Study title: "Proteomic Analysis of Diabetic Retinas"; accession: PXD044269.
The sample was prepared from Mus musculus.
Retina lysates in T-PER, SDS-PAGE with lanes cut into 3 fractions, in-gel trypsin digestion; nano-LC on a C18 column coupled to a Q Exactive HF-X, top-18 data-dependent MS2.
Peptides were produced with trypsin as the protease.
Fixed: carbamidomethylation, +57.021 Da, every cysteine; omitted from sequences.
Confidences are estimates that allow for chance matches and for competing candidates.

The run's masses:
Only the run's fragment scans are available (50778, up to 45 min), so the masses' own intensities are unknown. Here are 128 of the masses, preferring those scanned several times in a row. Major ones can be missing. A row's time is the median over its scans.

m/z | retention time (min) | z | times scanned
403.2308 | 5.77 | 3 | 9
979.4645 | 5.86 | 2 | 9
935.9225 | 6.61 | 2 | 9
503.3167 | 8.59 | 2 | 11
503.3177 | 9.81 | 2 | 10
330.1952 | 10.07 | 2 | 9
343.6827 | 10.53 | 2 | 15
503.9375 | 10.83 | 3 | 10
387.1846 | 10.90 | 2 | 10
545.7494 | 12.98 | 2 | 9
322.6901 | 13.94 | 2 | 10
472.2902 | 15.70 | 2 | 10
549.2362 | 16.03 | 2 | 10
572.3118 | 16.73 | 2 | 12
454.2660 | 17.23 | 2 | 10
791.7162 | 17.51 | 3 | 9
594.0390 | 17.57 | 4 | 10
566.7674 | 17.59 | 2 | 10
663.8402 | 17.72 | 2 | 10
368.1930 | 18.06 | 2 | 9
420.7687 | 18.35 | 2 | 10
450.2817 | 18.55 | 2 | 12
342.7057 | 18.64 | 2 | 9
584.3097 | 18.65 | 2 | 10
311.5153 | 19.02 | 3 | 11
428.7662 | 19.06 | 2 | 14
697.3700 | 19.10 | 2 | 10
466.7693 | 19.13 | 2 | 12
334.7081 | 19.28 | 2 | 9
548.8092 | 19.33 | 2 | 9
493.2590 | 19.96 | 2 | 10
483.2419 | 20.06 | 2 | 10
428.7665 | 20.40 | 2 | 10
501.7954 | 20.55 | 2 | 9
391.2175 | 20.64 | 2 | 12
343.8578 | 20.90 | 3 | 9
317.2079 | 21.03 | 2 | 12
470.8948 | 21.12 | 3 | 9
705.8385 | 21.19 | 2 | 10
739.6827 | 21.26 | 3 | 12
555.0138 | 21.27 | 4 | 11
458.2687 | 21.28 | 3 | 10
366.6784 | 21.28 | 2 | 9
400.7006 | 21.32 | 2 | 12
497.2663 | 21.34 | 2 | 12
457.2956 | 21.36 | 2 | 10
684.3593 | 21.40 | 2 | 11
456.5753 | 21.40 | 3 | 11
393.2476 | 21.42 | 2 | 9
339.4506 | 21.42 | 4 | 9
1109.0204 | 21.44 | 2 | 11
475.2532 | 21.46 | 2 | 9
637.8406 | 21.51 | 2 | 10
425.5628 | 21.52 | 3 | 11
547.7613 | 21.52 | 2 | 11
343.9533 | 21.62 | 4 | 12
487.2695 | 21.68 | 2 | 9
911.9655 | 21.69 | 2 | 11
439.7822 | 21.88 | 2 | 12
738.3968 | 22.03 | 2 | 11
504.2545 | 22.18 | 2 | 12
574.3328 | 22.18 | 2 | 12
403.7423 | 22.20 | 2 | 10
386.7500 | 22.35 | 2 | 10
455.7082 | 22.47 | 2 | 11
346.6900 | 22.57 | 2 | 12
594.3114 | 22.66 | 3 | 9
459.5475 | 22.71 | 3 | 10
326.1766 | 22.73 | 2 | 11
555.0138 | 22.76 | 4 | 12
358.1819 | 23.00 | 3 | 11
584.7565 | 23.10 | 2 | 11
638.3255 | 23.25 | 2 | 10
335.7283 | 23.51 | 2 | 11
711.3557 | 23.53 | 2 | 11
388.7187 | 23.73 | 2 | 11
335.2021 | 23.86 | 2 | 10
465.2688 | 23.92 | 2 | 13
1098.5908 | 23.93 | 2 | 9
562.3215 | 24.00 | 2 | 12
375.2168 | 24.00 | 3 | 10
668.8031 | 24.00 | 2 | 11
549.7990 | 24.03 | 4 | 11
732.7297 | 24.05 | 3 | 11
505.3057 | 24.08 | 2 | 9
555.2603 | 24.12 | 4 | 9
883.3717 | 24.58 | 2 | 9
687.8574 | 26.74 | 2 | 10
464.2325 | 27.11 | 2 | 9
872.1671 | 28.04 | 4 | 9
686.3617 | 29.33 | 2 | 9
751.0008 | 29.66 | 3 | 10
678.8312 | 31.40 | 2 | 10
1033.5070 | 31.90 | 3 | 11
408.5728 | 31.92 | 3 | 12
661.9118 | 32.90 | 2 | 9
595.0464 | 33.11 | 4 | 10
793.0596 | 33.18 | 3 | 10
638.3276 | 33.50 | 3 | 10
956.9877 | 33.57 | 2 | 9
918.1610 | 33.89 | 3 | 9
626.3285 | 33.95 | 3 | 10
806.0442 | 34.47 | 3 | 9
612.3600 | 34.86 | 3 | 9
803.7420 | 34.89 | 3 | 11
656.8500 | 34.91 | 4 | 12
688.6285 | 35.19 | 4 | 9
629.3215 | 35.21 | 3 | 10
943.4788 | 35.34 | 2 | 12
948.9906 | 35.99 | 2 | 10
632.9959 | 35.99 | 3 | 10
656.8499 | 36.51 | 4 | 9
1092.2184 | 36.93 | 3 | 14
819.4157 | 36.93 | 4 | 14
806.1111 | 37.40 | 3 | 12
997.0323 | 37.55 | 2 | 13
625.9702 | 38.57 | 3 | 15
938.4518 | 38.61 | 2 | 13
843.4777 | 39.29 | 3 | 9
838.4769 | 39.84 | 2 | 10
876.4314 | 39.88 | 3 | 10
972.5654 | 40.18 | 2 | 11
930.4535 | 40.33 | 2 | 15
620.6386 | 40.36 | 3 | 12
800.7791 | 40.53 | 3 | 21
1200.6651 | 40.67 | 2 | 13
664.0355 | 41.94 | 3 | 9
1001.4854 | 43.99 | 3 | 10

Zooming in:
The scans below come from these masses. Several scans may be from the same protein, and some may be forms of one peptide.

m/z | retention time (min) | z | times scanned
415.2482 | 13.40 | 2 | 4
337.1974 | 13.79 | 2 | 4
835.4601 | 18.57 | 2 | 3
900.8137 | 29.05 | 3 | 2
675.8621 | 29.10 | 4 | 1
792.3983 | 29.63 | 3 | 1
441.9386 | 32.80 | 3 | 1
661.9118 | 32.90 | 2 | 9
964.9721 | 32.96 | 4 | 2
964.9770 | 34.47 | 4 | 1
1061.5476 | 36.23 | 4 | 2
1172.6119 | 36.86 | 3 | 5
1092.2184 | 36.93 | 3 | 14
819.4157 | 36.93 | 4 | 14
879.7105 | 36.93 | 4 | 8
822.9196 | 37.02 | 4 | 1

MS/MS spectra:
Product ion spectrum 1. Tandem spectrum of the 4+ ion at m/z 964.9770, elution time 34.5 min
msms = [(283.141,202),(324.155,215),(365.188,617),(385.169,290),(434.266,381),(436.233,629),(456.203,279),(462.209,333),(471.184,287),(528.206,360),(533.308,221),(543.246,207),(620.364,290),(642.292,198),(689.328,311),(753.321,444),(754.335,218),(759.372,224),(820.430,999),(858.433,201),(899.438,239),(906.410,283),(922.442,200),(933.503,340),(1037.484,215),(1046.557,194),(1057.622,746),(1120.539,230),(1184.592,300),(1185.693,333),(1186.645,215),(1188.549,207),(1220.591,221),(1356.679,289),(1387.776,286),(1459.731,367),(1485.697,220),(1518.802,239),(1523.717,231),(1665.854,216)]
What each peak is: 434.266 is y_4, 620.364 is y_6, 1057.622 is y_10, 1387.776 is y_13, 1518.802 is y_14, 365.188 is b_3, 436.233 is b_4, 759.372 is b_7, 906.410 is b_8, 1188.549 is b_11, 899.438 is b_9-CH4SO, 283.141 is internal-GPQ, 324.155 is internal-PPE, 385.169 is internal-PSAE, 462.209 is internal-WQF
Putative IDs:
#1 VQHAPPEM[Oxidation]GPQPSAEASWQFFMSDKPLNLSVSLSK [0.90]
Source protein: S-arrestin (Sag, P20443)

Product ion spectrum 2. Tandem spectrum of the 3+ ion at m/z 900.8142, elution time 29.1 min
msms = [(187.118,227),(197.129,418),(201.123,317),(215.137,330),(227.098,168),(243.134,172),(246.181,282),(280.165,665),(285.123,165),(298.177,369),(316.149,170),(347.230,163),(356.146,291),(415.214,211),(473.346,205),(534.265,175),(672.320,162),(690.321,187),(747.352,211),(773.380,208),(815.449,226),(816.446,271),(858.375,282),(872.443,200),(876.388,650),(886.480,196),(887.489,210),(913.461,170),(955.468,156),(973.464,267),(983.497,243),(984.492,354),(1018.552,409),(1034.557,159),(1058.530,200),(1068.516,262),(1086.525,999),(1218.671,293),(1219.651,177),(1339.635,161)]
What each peak is: 246.181 is y_2, 473.346 is y_4, 1018.552 is y_9, 1218.671 is y_11, 243.134 is b_2, 690.321 is b_5, 747.352 is b_6, 876.388 is b_7, 1086.525 is b_9, 672.320 is b_5-H2O, 858.375 is b_7-H2O, 1068.516 is b_9-H2O, 215.137 is a_2, 1058.530 is a_9, 197.129 is internal-PV, 201.123 is internal-VT, 280.165 is internal-PVT-H2O, 298.177 is internal-PVT
Putative IDs:
#1 EIYFHGEPIPVTVTVTNNTDKVVK [0.90]
Source protein: S-arrestin (Sag, P20443)

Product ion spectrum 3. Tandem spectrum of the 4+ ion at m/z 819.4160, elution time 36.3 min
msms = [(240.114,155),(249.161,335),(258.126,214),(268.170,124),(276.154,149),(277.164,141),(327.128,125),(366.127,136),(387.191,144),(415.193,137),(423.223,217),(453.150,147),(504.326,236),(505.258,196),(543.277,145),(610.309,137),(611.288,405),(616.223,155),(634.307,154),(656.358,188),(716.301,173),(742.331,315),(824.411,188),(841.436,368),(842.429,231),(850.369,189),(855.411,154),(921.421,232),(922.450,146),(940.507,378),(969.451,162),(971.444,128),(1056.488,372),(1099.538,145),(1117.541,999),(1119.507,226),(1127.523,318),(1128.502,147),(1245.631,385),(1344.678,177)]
What each peak is: 276.154 is y_2, 505.258 is y_4, 634.307 is y_5, 850.369 is y_7, 921.421 is y_8, 1117.541 is y_10, 1245.631 is y_11, 1344.678 is y_12, 543.277 is b_5, 656.358 is b_6, 841.436 is b_8, 940.507 is b_9, 387.191 is y_3-NH3, 1099.538 is y_10-H2O, 971.444 is y_17-H2O++, 268.170 is b_3-H2O, 824.411 is b_8-NH3, 366.127 is internal-SDY
Putative IDs:
#1 VSVEQIANVVLYSSDYYVKPVASEETQEK [0.90]
Source protein: S-arrestin (Sag, P20443)

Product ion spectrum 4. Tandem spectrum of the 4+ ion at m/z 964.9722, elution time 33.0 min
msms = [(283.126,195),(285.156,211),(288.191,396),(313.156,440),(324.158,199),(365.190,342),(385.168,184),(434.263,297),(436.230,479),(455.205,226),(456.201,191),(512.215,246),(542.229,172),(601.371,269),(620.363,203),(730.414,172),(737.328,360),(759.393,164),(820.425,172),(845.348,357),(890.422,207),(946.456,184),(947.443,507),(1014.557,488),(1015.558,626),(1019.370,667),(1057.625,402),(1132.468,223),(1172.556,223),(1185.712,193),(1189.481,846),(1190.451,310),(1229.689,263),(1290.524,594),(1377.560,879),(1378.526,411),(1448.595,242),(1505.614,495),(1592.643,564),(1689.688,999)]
Same precursor as scan 1. A modification may sit on another residue here, which would move the fragments between the two sites. Shared peaks include scan 1's b_3, b_4, y_4, y_6 and y_10.
What each peak is: 434.263 is y_4, 620.363 is y_6, 1057.625 is y_10, 1185.712 is y_11, 365.190 is b_3, 436.230 is b_4, 890.422 is b_8, 947.443 is b_9, 1172.556 is b_11, 324.158 is internal-PPE, 512.215 is internal-PPEMG
Putative IDs:
#1 VQHAPPEMGPQPSAEASWQFFM[Oxidation]SDKPLNLSVSLSK [0.90]
Source protein: S-arrestin (Sag, P20443)

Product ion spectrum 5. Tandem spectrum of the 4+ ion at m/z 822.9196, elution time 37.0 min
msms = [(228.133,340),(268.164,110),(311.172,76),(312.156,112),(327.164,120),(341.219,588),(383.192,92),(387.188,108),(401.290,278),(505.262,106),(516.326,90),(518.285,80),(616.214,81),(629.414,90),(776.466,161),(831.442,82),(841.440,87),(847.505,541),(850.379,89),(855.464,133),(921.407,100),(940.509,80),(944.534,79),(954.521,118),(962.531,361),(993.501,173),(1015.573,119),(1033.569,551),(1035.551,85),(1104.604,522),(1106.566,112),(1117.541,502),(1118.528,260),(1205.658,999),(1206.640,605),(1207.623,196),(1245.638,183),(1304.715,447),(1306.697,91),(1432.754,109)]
What each peak is: 505.262 is y_4, 850.379 is y_7, 921.407 is y_8, 1117.541 is y_10, 1245.638 is y_11, 1118.528 is y_19++, 855.464 is b_8, 954.521 is b_9, 387.188 is y_3-NH3, 268.164 is b_3-H2O
Putative IDs:
#1 VSVE[Methyl]QIANVVLYSSDYYVKPVASEETQEK [0.35]
#2 something unlisted [0.65]
Source protein: S-arrestin (Sag, P20443), if the peptide is right

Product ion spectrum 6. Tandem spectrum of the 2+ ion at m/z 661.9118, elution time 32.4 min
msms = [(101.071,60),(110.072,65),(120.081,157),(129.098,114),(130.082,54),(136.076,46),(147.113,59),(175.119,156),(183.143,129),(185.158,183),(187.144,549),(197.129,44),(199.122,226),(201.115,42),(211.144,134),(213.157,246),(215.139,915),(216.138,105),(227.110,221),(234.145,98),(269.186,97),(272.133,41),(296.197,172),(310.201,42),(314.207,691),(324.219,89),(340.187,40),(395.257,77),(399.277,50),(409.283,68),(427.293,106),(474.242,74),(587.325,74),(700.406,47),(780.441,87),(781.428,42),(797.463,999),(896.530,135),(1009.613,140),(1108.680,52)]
What each peak is: 175.119 is y_1, 474.242 is y_4, 587.325 is y_5, 700.406 is y_6, 797.463 is y_7, 896.530 is y_8, 1009.613 is y_9, 1108.680 is y_10, 215.139 is b_2, 314.207 is b_3, 427.293 is b_4, 272.133 is y_2-NH3, 780.441 is y_7-NH3, 197.129 is b_2-H2O, 296.197 is b_3-H2O, 409.283 is b_4-H2O, 187.144 is a_2, 211.144 is internal-PL
Putative IDs:
#1 TLVLVPLLANNR [0.99]
Source protein: S-arrestin (Sag, P20443)

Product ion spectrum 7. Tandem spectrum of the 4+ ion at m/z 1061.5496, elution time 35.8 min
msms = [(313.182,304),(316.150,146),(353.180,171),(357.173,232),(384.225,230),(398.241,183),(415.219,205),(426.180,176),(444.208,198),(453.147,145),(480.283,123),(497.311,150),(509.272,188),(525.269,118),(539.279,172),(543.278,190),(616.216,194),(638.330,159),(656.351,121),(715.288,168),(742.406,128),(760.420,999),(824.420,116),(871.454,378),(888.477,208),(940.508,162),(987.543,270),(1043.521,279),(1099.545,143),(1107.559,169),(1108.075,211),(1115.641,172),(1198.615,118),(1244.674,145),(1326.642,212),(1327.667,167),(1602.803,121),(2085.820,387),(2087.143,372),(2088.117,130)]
Against scan 3, the neutral mass is about 968.53 Da heavier. Recurring here: scan 3's b_5 and b_9. Moved by the same mass: that scan's y_2 to 1244.674 (y_11 here).
What each peak is: 760.420 is y_7, 888.477 is y_8, 987.543 is y_9, 1115.641 is y_10, 1244.674 is y_11, 415.219 is b_4, 543.278 is b_5, 940.508 is b_9, 742.406 is y_7-H2O, 871.454 is y_8-NH3, 525.269 is b_5-H2O, 824.420 is b_8-NH3, 316.150 is internal-SVE, 384.225 is internal-ANVV, 398.241 is internal-IANV, 444.208 is internal-SVEQ
Putative IDs:
#1 VSVEQIANVVLYSSDYYVKPVASEETQEKVQPNSTLTK [0.90]
Source protein: S-arrestin (Sag, P20443)

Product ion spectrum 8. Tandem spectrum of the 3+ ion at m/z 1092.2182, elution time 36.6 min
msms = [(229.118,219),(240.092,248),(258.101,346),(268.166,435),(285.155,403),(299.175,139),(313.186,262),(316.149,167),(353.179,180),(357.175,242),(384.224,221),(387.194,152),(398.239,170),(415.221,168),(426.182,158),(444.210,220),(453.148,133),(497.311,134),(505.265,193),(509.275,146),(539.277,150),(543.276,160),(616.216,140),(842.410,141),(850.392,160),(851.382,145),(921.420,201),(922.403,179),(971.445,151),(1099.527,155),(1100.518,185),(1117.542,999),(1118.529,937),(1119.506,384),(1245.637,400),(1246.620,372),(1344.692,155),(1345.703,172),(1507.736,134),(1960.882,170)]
Same neutral mass as scan 3, at another charge and at about the same time. Shared peaks include scan 3's b_5, y_4, y_8, y_10, y_11 and y_12.
What each peak is: 505.265 is y_4, 850.392 is y_7, 921.420 is y_8, 1117.542 is y_10, 1245.637 is y_11, 1344.692 is y_12, 1507.736 is y_13, 1118.529 is y_19++, 415.221 is b_4, 543.276 is b_5, 387.194 is y_3-NH3, 1099.527 is y_10-H2O, 1100.518 is y_10-NH3, 971.445 is y_17-H2O++, 268.166 is b_3-H2O, 229.118 is internal-VE, 285.155 is internal-ANV, 299.175 is internal-IAN, 313.186 is internal-QIA, 384.224 is internal-ANVV, 398.239 is internal-IANV, 444.210 is internal-SVEQ, 1345.703 is y_12 isotope
Putative IDs:
#1 VSVEQIANVVLYSSDYYVKPVASEETQEK [0.90]
Source protein: S-arrestin (Sag, P20443)

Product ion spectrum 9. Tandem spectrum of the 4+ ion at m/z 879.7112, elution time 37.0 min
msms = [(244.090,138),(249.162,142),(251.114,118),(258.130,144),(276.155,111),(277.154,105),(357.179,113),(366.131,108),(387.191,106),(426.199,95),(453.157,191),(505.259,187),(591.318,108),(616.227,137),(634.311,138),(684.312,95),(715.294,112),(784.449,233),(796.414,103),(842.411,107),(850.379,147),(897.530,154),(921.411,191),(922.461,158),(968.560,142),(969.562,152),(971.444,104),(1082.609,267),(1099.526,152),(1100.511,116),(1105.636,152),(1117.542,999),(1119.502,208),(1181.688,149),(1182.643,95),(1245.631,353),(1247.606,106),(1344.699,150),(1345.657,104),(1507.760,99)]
Compared with scan 3, this peptide measures about 241.18 Da heavier. Shared peaks include that scan's y_2, y_4, y_5, y_7, y_8, y_10, y_11 and y_12. Shifted by that mass: scan 3's b_5 to 784.449 (b_7 here), b_6 to 897.530 (b_8 here), b_8 to 1082.609 (b_10 here), b_9 to 1181.688 (b_11 here).
What each peak is: 276.155 is y_2, 505.259 is y_4, 634.311 is y_5, 850.379 is y_7, 921.411 is y_8, 1117.542 is y_10, 1245.631 is y_11, 1344.699 is y_12, 1507.760 is y_13, 784.449 is b_7, 897.530 is b_8, 968.560 is b_9, 1082.609 is b_10, 1181.688 is b_11, 387.191 is y_3-NH3, 1099.526 is y_10-H2O, 1100.511 is y_10-NH3, 971.444 is y_17-H2O++, 277.154 is internal-LY, 357.179 is internal-VEQ, 366.131 is internal-SDY, 426.199 is internal-YYV, 453.157 is internal-YSSD, 969.562 is b_9 isotope
Putative IDs:
#1 IKVSVEQIANVVLYSSDYYVKPVASEETQEK [0.90]
Source protein: S-arrestin (Sag, P20443)

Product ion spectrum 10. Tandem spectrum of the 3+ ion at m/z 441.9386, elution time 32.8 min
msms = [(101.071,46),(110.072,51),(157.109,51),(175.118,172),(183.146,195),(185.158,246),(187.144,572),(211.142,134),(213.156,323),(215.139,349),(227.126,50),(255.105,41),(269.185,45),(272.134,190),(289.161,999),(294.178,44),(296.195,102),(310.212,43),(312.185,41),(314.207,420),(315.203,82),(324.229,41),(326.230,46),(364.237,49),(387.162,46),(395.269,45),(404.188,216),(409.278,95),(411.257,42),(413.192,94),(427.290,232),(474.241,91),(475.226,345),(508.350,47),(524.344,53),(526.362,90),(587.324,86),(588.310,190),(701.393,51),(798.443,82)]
Relative to scan 6, this peptide measures about 0.98 Da heavier. Shared peaks include that scan's b_2, b_3, b_4 and y_1. Shifted by that mass: scan 6's y_4 to 475.226, y_5 to 588.310, y_6 to 701.393, y_7 to 798.443.
What each peak is: 175.118 is y_1, 289.161 is y_2, 404.188 is y_3, 475.226 is y_4, 588.310 is y_5, 701.393 is y_6, 798.443 is y_7, 215.139 is b_2, 314.207 is b_3, 427.290 is b_4, 526.362 is b_5, 157.109 is y_1-H2O, 272.134 is y_2-NH3, 387.162 is y_3-NH3, 296.195 is b_3-H2O, 409.278 is b_4-H2O, 508.350 is b_5-H2O, 187.144 is a_2, 211.142 is internal-PL, 310.212 is internal-LVP, 324.229 is internal-PLL
Putative IDs:
#1 TLVLVPLLAN[Deamidated]NR [0.99]
Source protein: S-arrestin (Sag, P20443)

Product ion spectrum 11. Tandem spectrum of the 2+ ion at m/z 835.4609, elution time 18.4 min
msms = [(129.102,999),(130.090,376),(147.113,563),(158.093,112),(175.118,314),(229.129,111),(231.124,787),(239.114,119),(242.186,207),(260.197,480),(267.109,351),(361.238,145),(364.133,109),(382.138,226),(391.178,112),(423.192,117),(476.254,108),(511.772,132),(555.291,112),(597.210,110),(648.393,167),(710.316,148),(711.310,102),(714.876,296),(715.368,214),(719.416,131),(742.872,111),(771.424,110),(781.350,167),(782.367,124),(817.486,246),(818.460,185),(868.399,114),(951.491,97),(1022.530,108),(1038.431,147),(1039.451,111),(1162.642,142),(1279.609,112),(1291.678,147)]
What each peak is: 147.113 is y_1, 260.197 is y_2, 648.393 is y_6, 719.416 is y_7, 1162.642 is y_11, 1291.678 is y_12, 714.876 is y_13++, 242.186 is b_2, 951.491 is b_8, 476.254 is b_8++, 1022.530 is b_9, 511.772 is b_9++, 555.291 is b_10++, 129.102 is y_1-H2O, 361.238 is b_3-H2O, 1279.609 is b_12-H2O, 382.138 is internal-HED
Putative IDs:
#1 IKHEDTNLASSTIIK [0.99]
Source protein: S-arrestin (Sag, P20443)

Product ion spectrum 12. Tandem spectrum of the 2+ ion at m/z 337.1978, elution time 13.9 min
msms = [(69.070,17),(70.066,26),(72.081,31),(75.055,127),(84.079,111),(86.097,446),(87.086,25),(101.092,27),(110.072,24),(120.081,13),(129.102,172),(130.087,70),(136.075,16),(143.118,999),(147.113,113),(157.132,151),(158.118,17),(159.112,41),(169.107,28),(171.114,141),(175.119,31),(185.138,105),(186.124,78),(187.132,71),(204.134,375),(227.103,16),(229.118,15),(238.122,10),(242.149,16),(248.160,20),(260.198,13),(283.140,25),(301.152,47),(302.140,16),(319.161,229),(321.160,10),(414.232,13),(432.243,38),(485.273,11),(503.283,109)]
What each peak is: 147.113 is y_1, 204.134 is y_2, 319.161 is y_3, 432.243 is y_4, 503.283 is y_5, 171.114 is b_2, 242.149 is b_3, 129.102 is y_1-H2O, 130.087 is y_1-NH3, 186.124 is y_2-H2O, 301.152 is y_3-H2O, 414.232 is y_4-H2O, 485.273 is y_5-H2O, 143.118 is a_2, 229.118 is internal-LD, 86.097 is immonium L/I
Putative IDs:
#1 GIALDGK [0.85]
#2 GLALDGK [0.15]
Source protein: S-arrestin (Sag, P20443) (or a close relative)

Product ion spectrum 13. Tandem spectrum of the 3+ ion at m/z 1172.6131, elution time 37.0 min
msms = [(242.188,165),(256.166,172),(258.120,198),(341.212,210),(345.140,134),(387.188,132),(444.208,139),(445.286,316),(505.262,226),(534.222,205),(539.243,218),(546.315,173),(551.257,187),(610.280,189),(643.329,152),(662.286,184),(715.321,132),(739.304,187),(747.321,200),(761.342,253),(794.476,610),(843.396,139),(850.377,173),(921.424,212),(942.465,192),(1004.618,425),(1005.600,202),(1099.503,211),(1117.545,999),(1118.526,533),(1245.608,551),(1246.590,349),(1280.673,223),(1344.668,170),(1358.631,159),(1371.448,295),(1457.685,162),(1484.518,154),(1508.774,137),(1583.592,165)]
Same neutral mass as scan 9, in a different charge state and at about the same time. Recurring here: scan 9's y_4, y_7, y_8, y_10 and y_11.
What each peak is: 505.262 is y_4, 850.377 is y_7, 921.424 is y_8, 1117.545 is y_10, 1245.608 is y_11, 1118.526 is y_19++, 242.188 is b_2, 387.188 is y_3-NH3, 444.208 is internal-SVEQ
Putative IDs:
#1 IKVSVEQIANVVLYSSDYYVKPVASEETQEK [0.60]
#2 something unlisted [0.40]
Source protein: S-arrestin (Sag, P20443), if the peptide is right

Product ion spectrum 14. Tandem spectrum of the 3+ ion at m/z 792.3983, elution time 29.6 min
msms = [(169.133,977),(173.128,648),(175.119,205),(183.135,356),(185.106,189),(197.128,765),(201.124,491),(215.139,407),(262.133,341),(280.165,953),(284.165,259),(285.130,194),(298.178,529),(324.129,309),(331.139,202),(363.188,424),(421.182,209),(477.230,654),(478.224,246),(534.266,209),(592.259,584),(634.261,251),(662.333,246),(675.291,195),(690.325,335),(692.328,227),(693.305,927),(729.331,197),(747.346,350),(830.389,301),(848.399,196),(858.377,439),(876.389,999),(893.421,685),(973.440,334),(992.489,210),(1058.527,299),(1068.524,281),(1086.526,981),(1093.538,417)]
Against scan 2, this peptide measures about 325.25 Da lighter. Recurring here: scan 2's b_5, b_6, b_7 and b_9. Moved by the same mass: that scan's y_9 to 693.305 (y_6 here), y_11 to 893.421 (y_8 here).
What each peak is: 363.188 is y_3, 477.230 is y_4, 592.259 is y_5, 693.305 is y_6, 893.421 is y_8, 992.489 is y_9, 1093.538 is y_10, 690.325 is b_5, 747.346 is b_6, 876.389 is b_7, 973.440 is b_8, 1086.526 is b_9, 675.291 is y_6-H2O, 729.331 is b_6-H2O, 858.377 is b_7-H2O, 478.224 is b_8-H2O++, 1068.524 is b_9-H2O, 215.139 is a_2, 662.333 is a_5, 848.399 is a_7, 1058.527 is a_9, 169.133 is internal-PV-CO, 173.128 is internal-VT-CO, 197.128 is internal-PV, 201.124 is internal-VT, 280.165 is internal-PVT-H2O, 298.178 is internal-PVT, 324.129 is internal-HGE, 421.182 is internal-HGEP
Putative IDs:
#1 EIYFHGEPIPVTVTVTN[Deamidated]NTDK [0.75]
#2 EIYFHGEPIPVTVTVTNN[Deamidated]TDK [0.25]
Source protein: S-arrestin (Sag, P20443)

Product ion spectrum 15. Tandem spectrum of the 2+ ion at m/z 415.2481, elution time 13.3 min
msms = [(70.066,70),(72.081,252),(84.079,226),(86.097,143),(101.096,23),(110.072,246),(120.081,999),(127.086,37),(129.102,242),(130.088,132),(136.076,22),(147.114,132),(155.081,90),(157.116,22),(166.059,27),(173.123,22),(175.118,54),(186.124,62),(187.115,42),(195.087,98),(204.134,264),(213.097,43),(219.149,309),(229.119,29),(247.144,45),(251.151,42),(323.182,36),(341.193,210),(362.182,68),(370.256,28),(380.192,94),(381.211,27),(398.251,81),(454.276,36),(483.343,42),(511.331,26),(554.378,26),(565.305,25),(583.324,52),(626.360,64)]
Compared with scan 12, this peptide measures about 156.10 Da heavier. The peaks in common include scan 12's y_1 and y_2. Moved by the same mass: that scan's b_3 to 398.251 (b_4 here).
What each peak is: 147.114 is y_1, 204.134 is y_2, 398.251 is b_4, 511.331 is b_5, 626.360 is b_6, 129.102 is y_1-H2O, 130.088 is y_1-NH3, 186.124 is y_2-H2O, 370.256 is a_4, 483.343 is a_5, 86.097 is immonium L/I
Putative IDs:
#1 RGIALDGK [0.85]
#2 RGLALDGK [0.15]
Source protein: S-arrestin (Sag, P20443) (or a close relative)

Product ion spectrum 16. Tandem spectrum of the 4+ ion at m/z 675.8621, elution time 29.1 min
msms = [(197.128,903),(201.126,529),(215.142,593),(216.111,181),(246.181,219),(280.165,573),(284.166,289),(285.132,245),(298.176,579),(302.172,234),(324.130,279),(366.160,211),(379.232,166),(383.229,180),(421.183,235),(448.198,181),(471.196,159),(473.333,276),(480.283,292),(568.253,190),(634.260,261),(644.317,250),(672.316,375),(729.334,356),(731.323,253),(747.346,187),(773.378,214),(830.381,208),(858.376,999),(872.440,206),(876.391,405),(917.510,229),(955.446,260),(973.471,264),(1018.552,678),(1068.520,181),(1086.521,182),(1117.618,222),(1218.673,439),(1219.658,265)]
Same neutral mass as scan 2, at another charge and at about the same time. Shared peaks include that scan's b_6, b_7, b_9, y_2, y_9 and y_11.
What each peak is: 246.181 is y_2, 917.510 is y_8, 1018.552 is y_9, 1117.618 is y_10, 1218.673 is y_11, 747.346 is b_6, 876.391 is b_7, 1086.521 is b_9, 672.316 is b_5-H2O, 729.334 is b_6-H2O, 858.376 is b_7-H2O, 955.446 is b_8-H2O, 1068.520 is b_9-H2O, 215.142 is a_2, 197.128 is internal-PV, 280.165 is internal-PVT-H2O, 298.176 is internal-PVT, 302.172 is internal-TVT, 324.130 is internal-HGE, 421.183 is internal-HGEP, 448.198 is internal-YFH, 471.196 is internal-FHGE
Putative IDs:
#1 EIYFHGEPIPVTVTVTNNTDKVVK [0.90]
Source protein: S-arrestin (Sag, P20443)

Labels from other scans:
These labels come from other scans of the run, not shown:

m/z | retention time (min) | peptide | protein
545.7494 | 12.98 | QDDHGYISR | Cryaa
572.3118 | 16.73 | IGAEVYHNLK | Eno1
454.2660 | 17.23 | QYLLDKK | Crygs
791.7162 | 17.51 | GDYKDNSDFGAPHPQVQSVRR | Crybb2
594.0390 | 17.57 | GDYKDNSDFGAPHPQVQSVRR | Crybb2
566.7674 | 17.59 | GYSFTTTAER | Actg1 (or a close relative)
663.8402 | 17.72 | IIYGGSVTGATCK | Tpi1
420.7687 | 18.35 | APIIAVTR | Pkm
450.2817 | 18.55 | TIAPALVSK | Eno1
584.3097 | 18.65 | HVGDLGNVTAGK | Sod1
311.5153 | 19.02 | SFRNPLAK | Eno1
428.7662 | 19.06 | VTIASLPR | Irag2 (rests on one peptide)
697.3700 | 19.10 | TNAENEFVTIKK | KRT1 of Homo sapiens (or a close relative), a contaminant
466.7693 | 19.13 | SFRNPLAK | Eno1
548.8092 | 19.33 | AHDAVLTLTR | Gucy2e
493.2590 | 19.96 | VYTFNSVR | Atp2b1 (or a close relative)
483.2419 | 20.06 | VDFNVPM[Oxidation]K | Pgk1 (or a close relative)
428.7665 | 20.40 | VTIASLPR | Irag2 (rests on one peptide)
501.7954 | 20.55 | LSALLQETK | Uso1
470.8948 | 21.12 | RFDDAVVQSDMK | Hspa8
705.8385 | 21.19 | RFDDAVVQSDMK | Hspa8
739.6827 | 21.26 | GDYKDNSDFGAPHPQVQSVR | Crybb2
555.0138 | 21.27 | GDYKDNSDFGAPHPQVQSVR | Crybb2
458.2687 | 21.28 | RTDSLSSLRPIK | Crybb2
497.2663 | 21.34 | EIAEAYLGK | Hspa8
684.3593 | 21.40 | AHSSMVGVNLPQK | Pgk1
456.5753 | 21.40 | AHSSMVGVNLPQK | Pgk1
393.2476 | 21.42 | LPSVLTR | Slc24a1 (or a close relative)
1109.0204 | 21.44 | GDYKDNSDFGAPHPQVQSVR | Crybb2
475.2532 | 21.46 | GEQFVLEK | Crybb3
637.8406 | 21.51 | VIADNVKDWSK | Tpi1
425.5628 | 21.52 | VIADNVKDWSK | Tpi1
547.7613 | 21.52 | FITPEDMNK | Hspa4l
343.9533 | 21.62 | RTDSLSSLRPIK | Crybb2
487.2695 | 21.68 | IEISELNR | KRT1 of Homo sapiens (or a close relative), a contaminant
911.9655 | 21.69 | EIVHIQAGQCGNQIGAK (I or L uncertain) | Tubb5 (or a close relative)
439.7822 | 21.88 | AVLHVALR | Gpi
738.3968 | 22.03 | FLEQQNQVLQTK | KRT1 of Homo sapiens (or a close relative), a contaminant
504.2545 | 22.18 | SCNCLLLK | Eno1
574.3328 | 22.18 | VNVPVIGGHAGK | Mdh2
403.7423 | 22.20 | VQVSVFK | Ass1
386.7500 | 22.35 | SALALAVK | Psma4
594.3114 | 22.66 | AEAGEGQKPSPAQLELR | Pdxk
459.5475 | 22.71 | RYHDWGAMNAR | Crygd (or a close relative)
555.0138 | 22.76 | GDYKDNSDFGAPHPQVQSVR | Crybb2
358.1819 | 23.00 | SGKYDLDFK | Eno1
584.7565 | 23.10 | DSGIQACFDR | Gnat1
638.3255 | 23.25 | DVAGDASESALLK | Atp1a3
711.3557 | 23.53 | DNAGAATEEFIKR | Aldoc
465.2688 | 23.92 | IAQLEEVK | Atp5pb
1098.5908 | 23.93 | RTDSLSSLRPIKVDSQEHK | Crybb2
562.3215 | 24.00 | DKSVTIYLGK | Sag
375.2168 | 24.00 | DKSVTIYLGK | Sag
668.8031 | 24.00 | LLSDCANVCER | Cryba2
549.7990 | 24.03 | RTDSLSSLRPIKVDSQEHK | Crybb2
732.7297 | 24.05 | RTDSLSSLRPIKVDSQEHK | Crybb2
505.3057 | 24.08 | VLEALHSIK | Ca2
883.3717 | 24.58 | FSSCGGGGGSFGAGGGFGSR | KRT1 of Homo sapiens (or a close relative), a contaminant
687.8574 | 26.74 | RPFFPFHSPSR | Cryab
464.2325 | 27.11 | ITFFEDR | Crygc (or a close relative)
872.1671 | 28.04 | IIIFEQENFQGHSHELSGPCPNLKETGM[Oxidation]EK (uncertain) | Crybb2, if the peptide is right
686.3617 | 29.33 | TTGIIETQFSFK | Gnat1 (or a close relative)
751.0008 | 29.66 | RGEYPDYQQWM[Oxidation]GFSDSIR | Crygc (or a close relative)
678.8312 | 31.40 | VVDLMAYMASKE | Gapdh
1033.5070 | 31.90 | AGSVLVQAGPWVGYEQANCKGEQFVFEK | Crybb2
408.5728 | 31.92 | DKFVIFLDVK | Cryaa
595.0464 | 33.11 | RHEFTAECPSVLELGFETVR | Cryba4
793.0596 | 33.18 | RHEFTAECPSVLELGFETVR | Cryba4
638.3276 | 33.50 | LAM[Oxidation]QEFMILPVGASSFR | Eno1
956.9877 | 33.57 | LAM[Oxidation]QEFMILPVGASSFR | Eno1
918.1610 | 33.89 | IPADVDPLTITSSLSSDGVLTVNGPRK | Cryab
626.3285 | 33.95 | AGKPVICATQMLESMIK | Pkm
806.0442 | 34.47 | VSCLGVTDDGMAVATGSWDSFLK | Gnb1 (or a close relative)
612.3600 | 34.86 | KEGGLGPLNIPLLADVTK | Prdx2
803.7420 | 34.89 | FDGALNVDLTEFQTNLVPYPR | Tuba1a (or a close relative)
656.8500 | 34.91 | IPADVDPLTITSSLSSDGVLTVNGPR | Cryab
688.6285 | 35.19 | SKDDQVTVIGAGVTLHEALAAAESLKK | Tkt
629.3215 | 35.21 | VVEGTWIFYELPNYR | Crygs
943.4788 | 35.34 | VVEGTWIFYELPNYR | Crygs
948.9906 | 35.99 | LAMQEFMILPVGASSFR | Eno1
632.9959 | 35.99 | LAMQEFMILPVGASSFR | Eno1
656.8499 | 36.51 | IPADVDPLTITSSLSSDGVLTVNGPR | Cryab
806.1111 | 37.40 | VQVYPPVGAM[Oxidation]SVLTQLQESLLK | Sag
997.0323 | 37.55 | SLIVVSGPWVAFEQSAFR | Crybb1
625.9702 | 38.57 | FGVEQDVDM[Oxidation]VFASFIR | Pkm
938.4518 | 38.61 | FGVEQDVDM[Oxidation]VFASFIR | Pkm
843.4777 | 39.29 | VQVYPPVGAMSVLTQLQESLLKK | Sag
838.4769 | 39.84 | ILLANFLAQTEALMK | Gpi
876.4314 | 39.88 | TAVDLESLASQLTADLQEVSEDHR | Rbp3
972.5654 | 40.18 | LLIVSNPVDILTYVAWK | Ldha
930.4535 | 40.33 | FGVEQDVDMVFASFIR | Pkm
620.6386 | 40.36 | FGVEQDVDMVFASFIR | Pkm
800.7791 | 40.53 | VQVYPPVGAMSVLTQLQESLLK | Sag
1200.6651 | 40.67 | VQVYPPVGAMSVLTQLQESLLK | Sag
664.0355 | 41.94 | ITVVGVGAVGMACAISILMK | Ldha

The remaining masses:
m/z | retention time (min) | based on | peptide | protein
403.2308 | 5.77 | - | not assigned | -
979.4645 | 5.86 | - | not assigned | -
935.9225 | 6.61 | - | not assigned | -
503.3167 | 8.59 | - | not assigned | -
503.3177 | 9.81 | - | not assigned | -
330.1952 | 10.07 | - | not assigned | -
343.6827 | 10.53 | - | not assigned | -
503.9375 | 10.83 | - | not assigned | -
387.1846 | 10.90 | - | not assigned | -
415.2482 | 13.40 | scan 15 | RGIALDGK | Sag (or a close relative)
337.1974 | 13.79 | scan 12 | GIALDGK | Sag (or a close relative)
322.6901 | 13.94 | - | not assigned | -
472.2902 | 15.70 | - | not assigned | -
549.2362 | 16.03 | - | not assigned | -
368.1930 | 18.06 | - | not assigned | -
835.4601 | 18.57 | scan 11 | IKHEDTNLASSTIIK | Sag
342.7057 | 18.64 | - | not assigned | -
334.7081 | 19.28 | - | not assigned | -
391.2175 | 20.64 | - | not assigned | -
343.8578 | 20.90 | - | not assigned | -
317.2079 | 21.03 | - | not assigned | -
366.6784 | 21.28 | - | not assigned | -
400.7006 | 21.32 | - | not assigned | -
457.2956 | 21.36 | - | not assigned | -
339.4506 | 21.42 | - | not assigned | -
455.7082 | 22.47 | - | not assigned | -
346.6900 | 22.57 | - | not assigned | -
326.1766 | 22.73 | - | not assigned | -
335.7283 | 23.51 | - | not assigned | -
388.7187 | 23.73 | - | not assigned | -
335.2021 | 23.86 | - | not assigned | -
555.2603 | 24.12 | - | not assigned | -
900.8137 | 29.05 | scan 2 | EIYFHGEPIPVTVTVTNNTDKVVK | Sag
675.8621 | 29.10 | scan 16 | EIYFHGEPIPVTVTVTNNTDKVVK | Sag
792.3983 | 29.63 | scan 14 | EIYFHGEPIPVTVTVTN[Deamidated]NTDK (site uncertain) | Sag
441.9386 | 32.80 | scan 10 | TLVLVPLLAN[Deamidated]NR | Sag
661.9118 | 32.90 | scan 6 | TLVLVPLLANNR | Sag
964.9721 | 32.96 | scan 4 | VQHAPPEMGPQPSAEASWQFFM[Oxidation]SDKPLNLSVSLSK | Sag
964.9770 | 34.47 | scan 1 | VQHAPPEM[Oxidation]GPQPSAEASWQFFMSDKPLNLSVSLSK | Sag
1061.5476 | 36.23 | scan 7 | VSVEQIANVVLYSSDYYVKPVASEETQEKVQPNSTLTK | Sag
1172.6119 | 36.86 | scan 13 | IKVSVEQIANVVLYSSDYYVKPVASEETQEK (uncertain) | Sag, if the peptide is right
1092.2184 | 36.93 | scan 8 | VSVEQIANVVLYSSDYYVKPVASEETQEK | Sag
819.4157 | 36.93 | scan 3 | VSVEQIANVVLYSSDYYVKPVASEETQEK | Sag
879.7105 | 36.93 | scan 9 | IKVSVEQIANVVLYSSDYYVKPVASEETQEK | Sag
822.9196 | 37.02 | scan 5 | VSVE[Methyl]QIANVVLYSSDYYVKPVASEETQEK (only a guess) | Sag, if the peptide is right
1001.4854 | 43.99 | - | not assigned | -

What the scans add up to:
- Scans 1, 2, 3, 4, 6, 7, 8, 9, 10, 11, 12, 14, 15 and 16: 10 peptides of S-arrestin (Sag, P20443). These scans cover residues 178-236, 238-289 and 292-314 of its 403 residues. 2 of the peptides could also come from a close relative. Scans 5 and 13 may belong here too.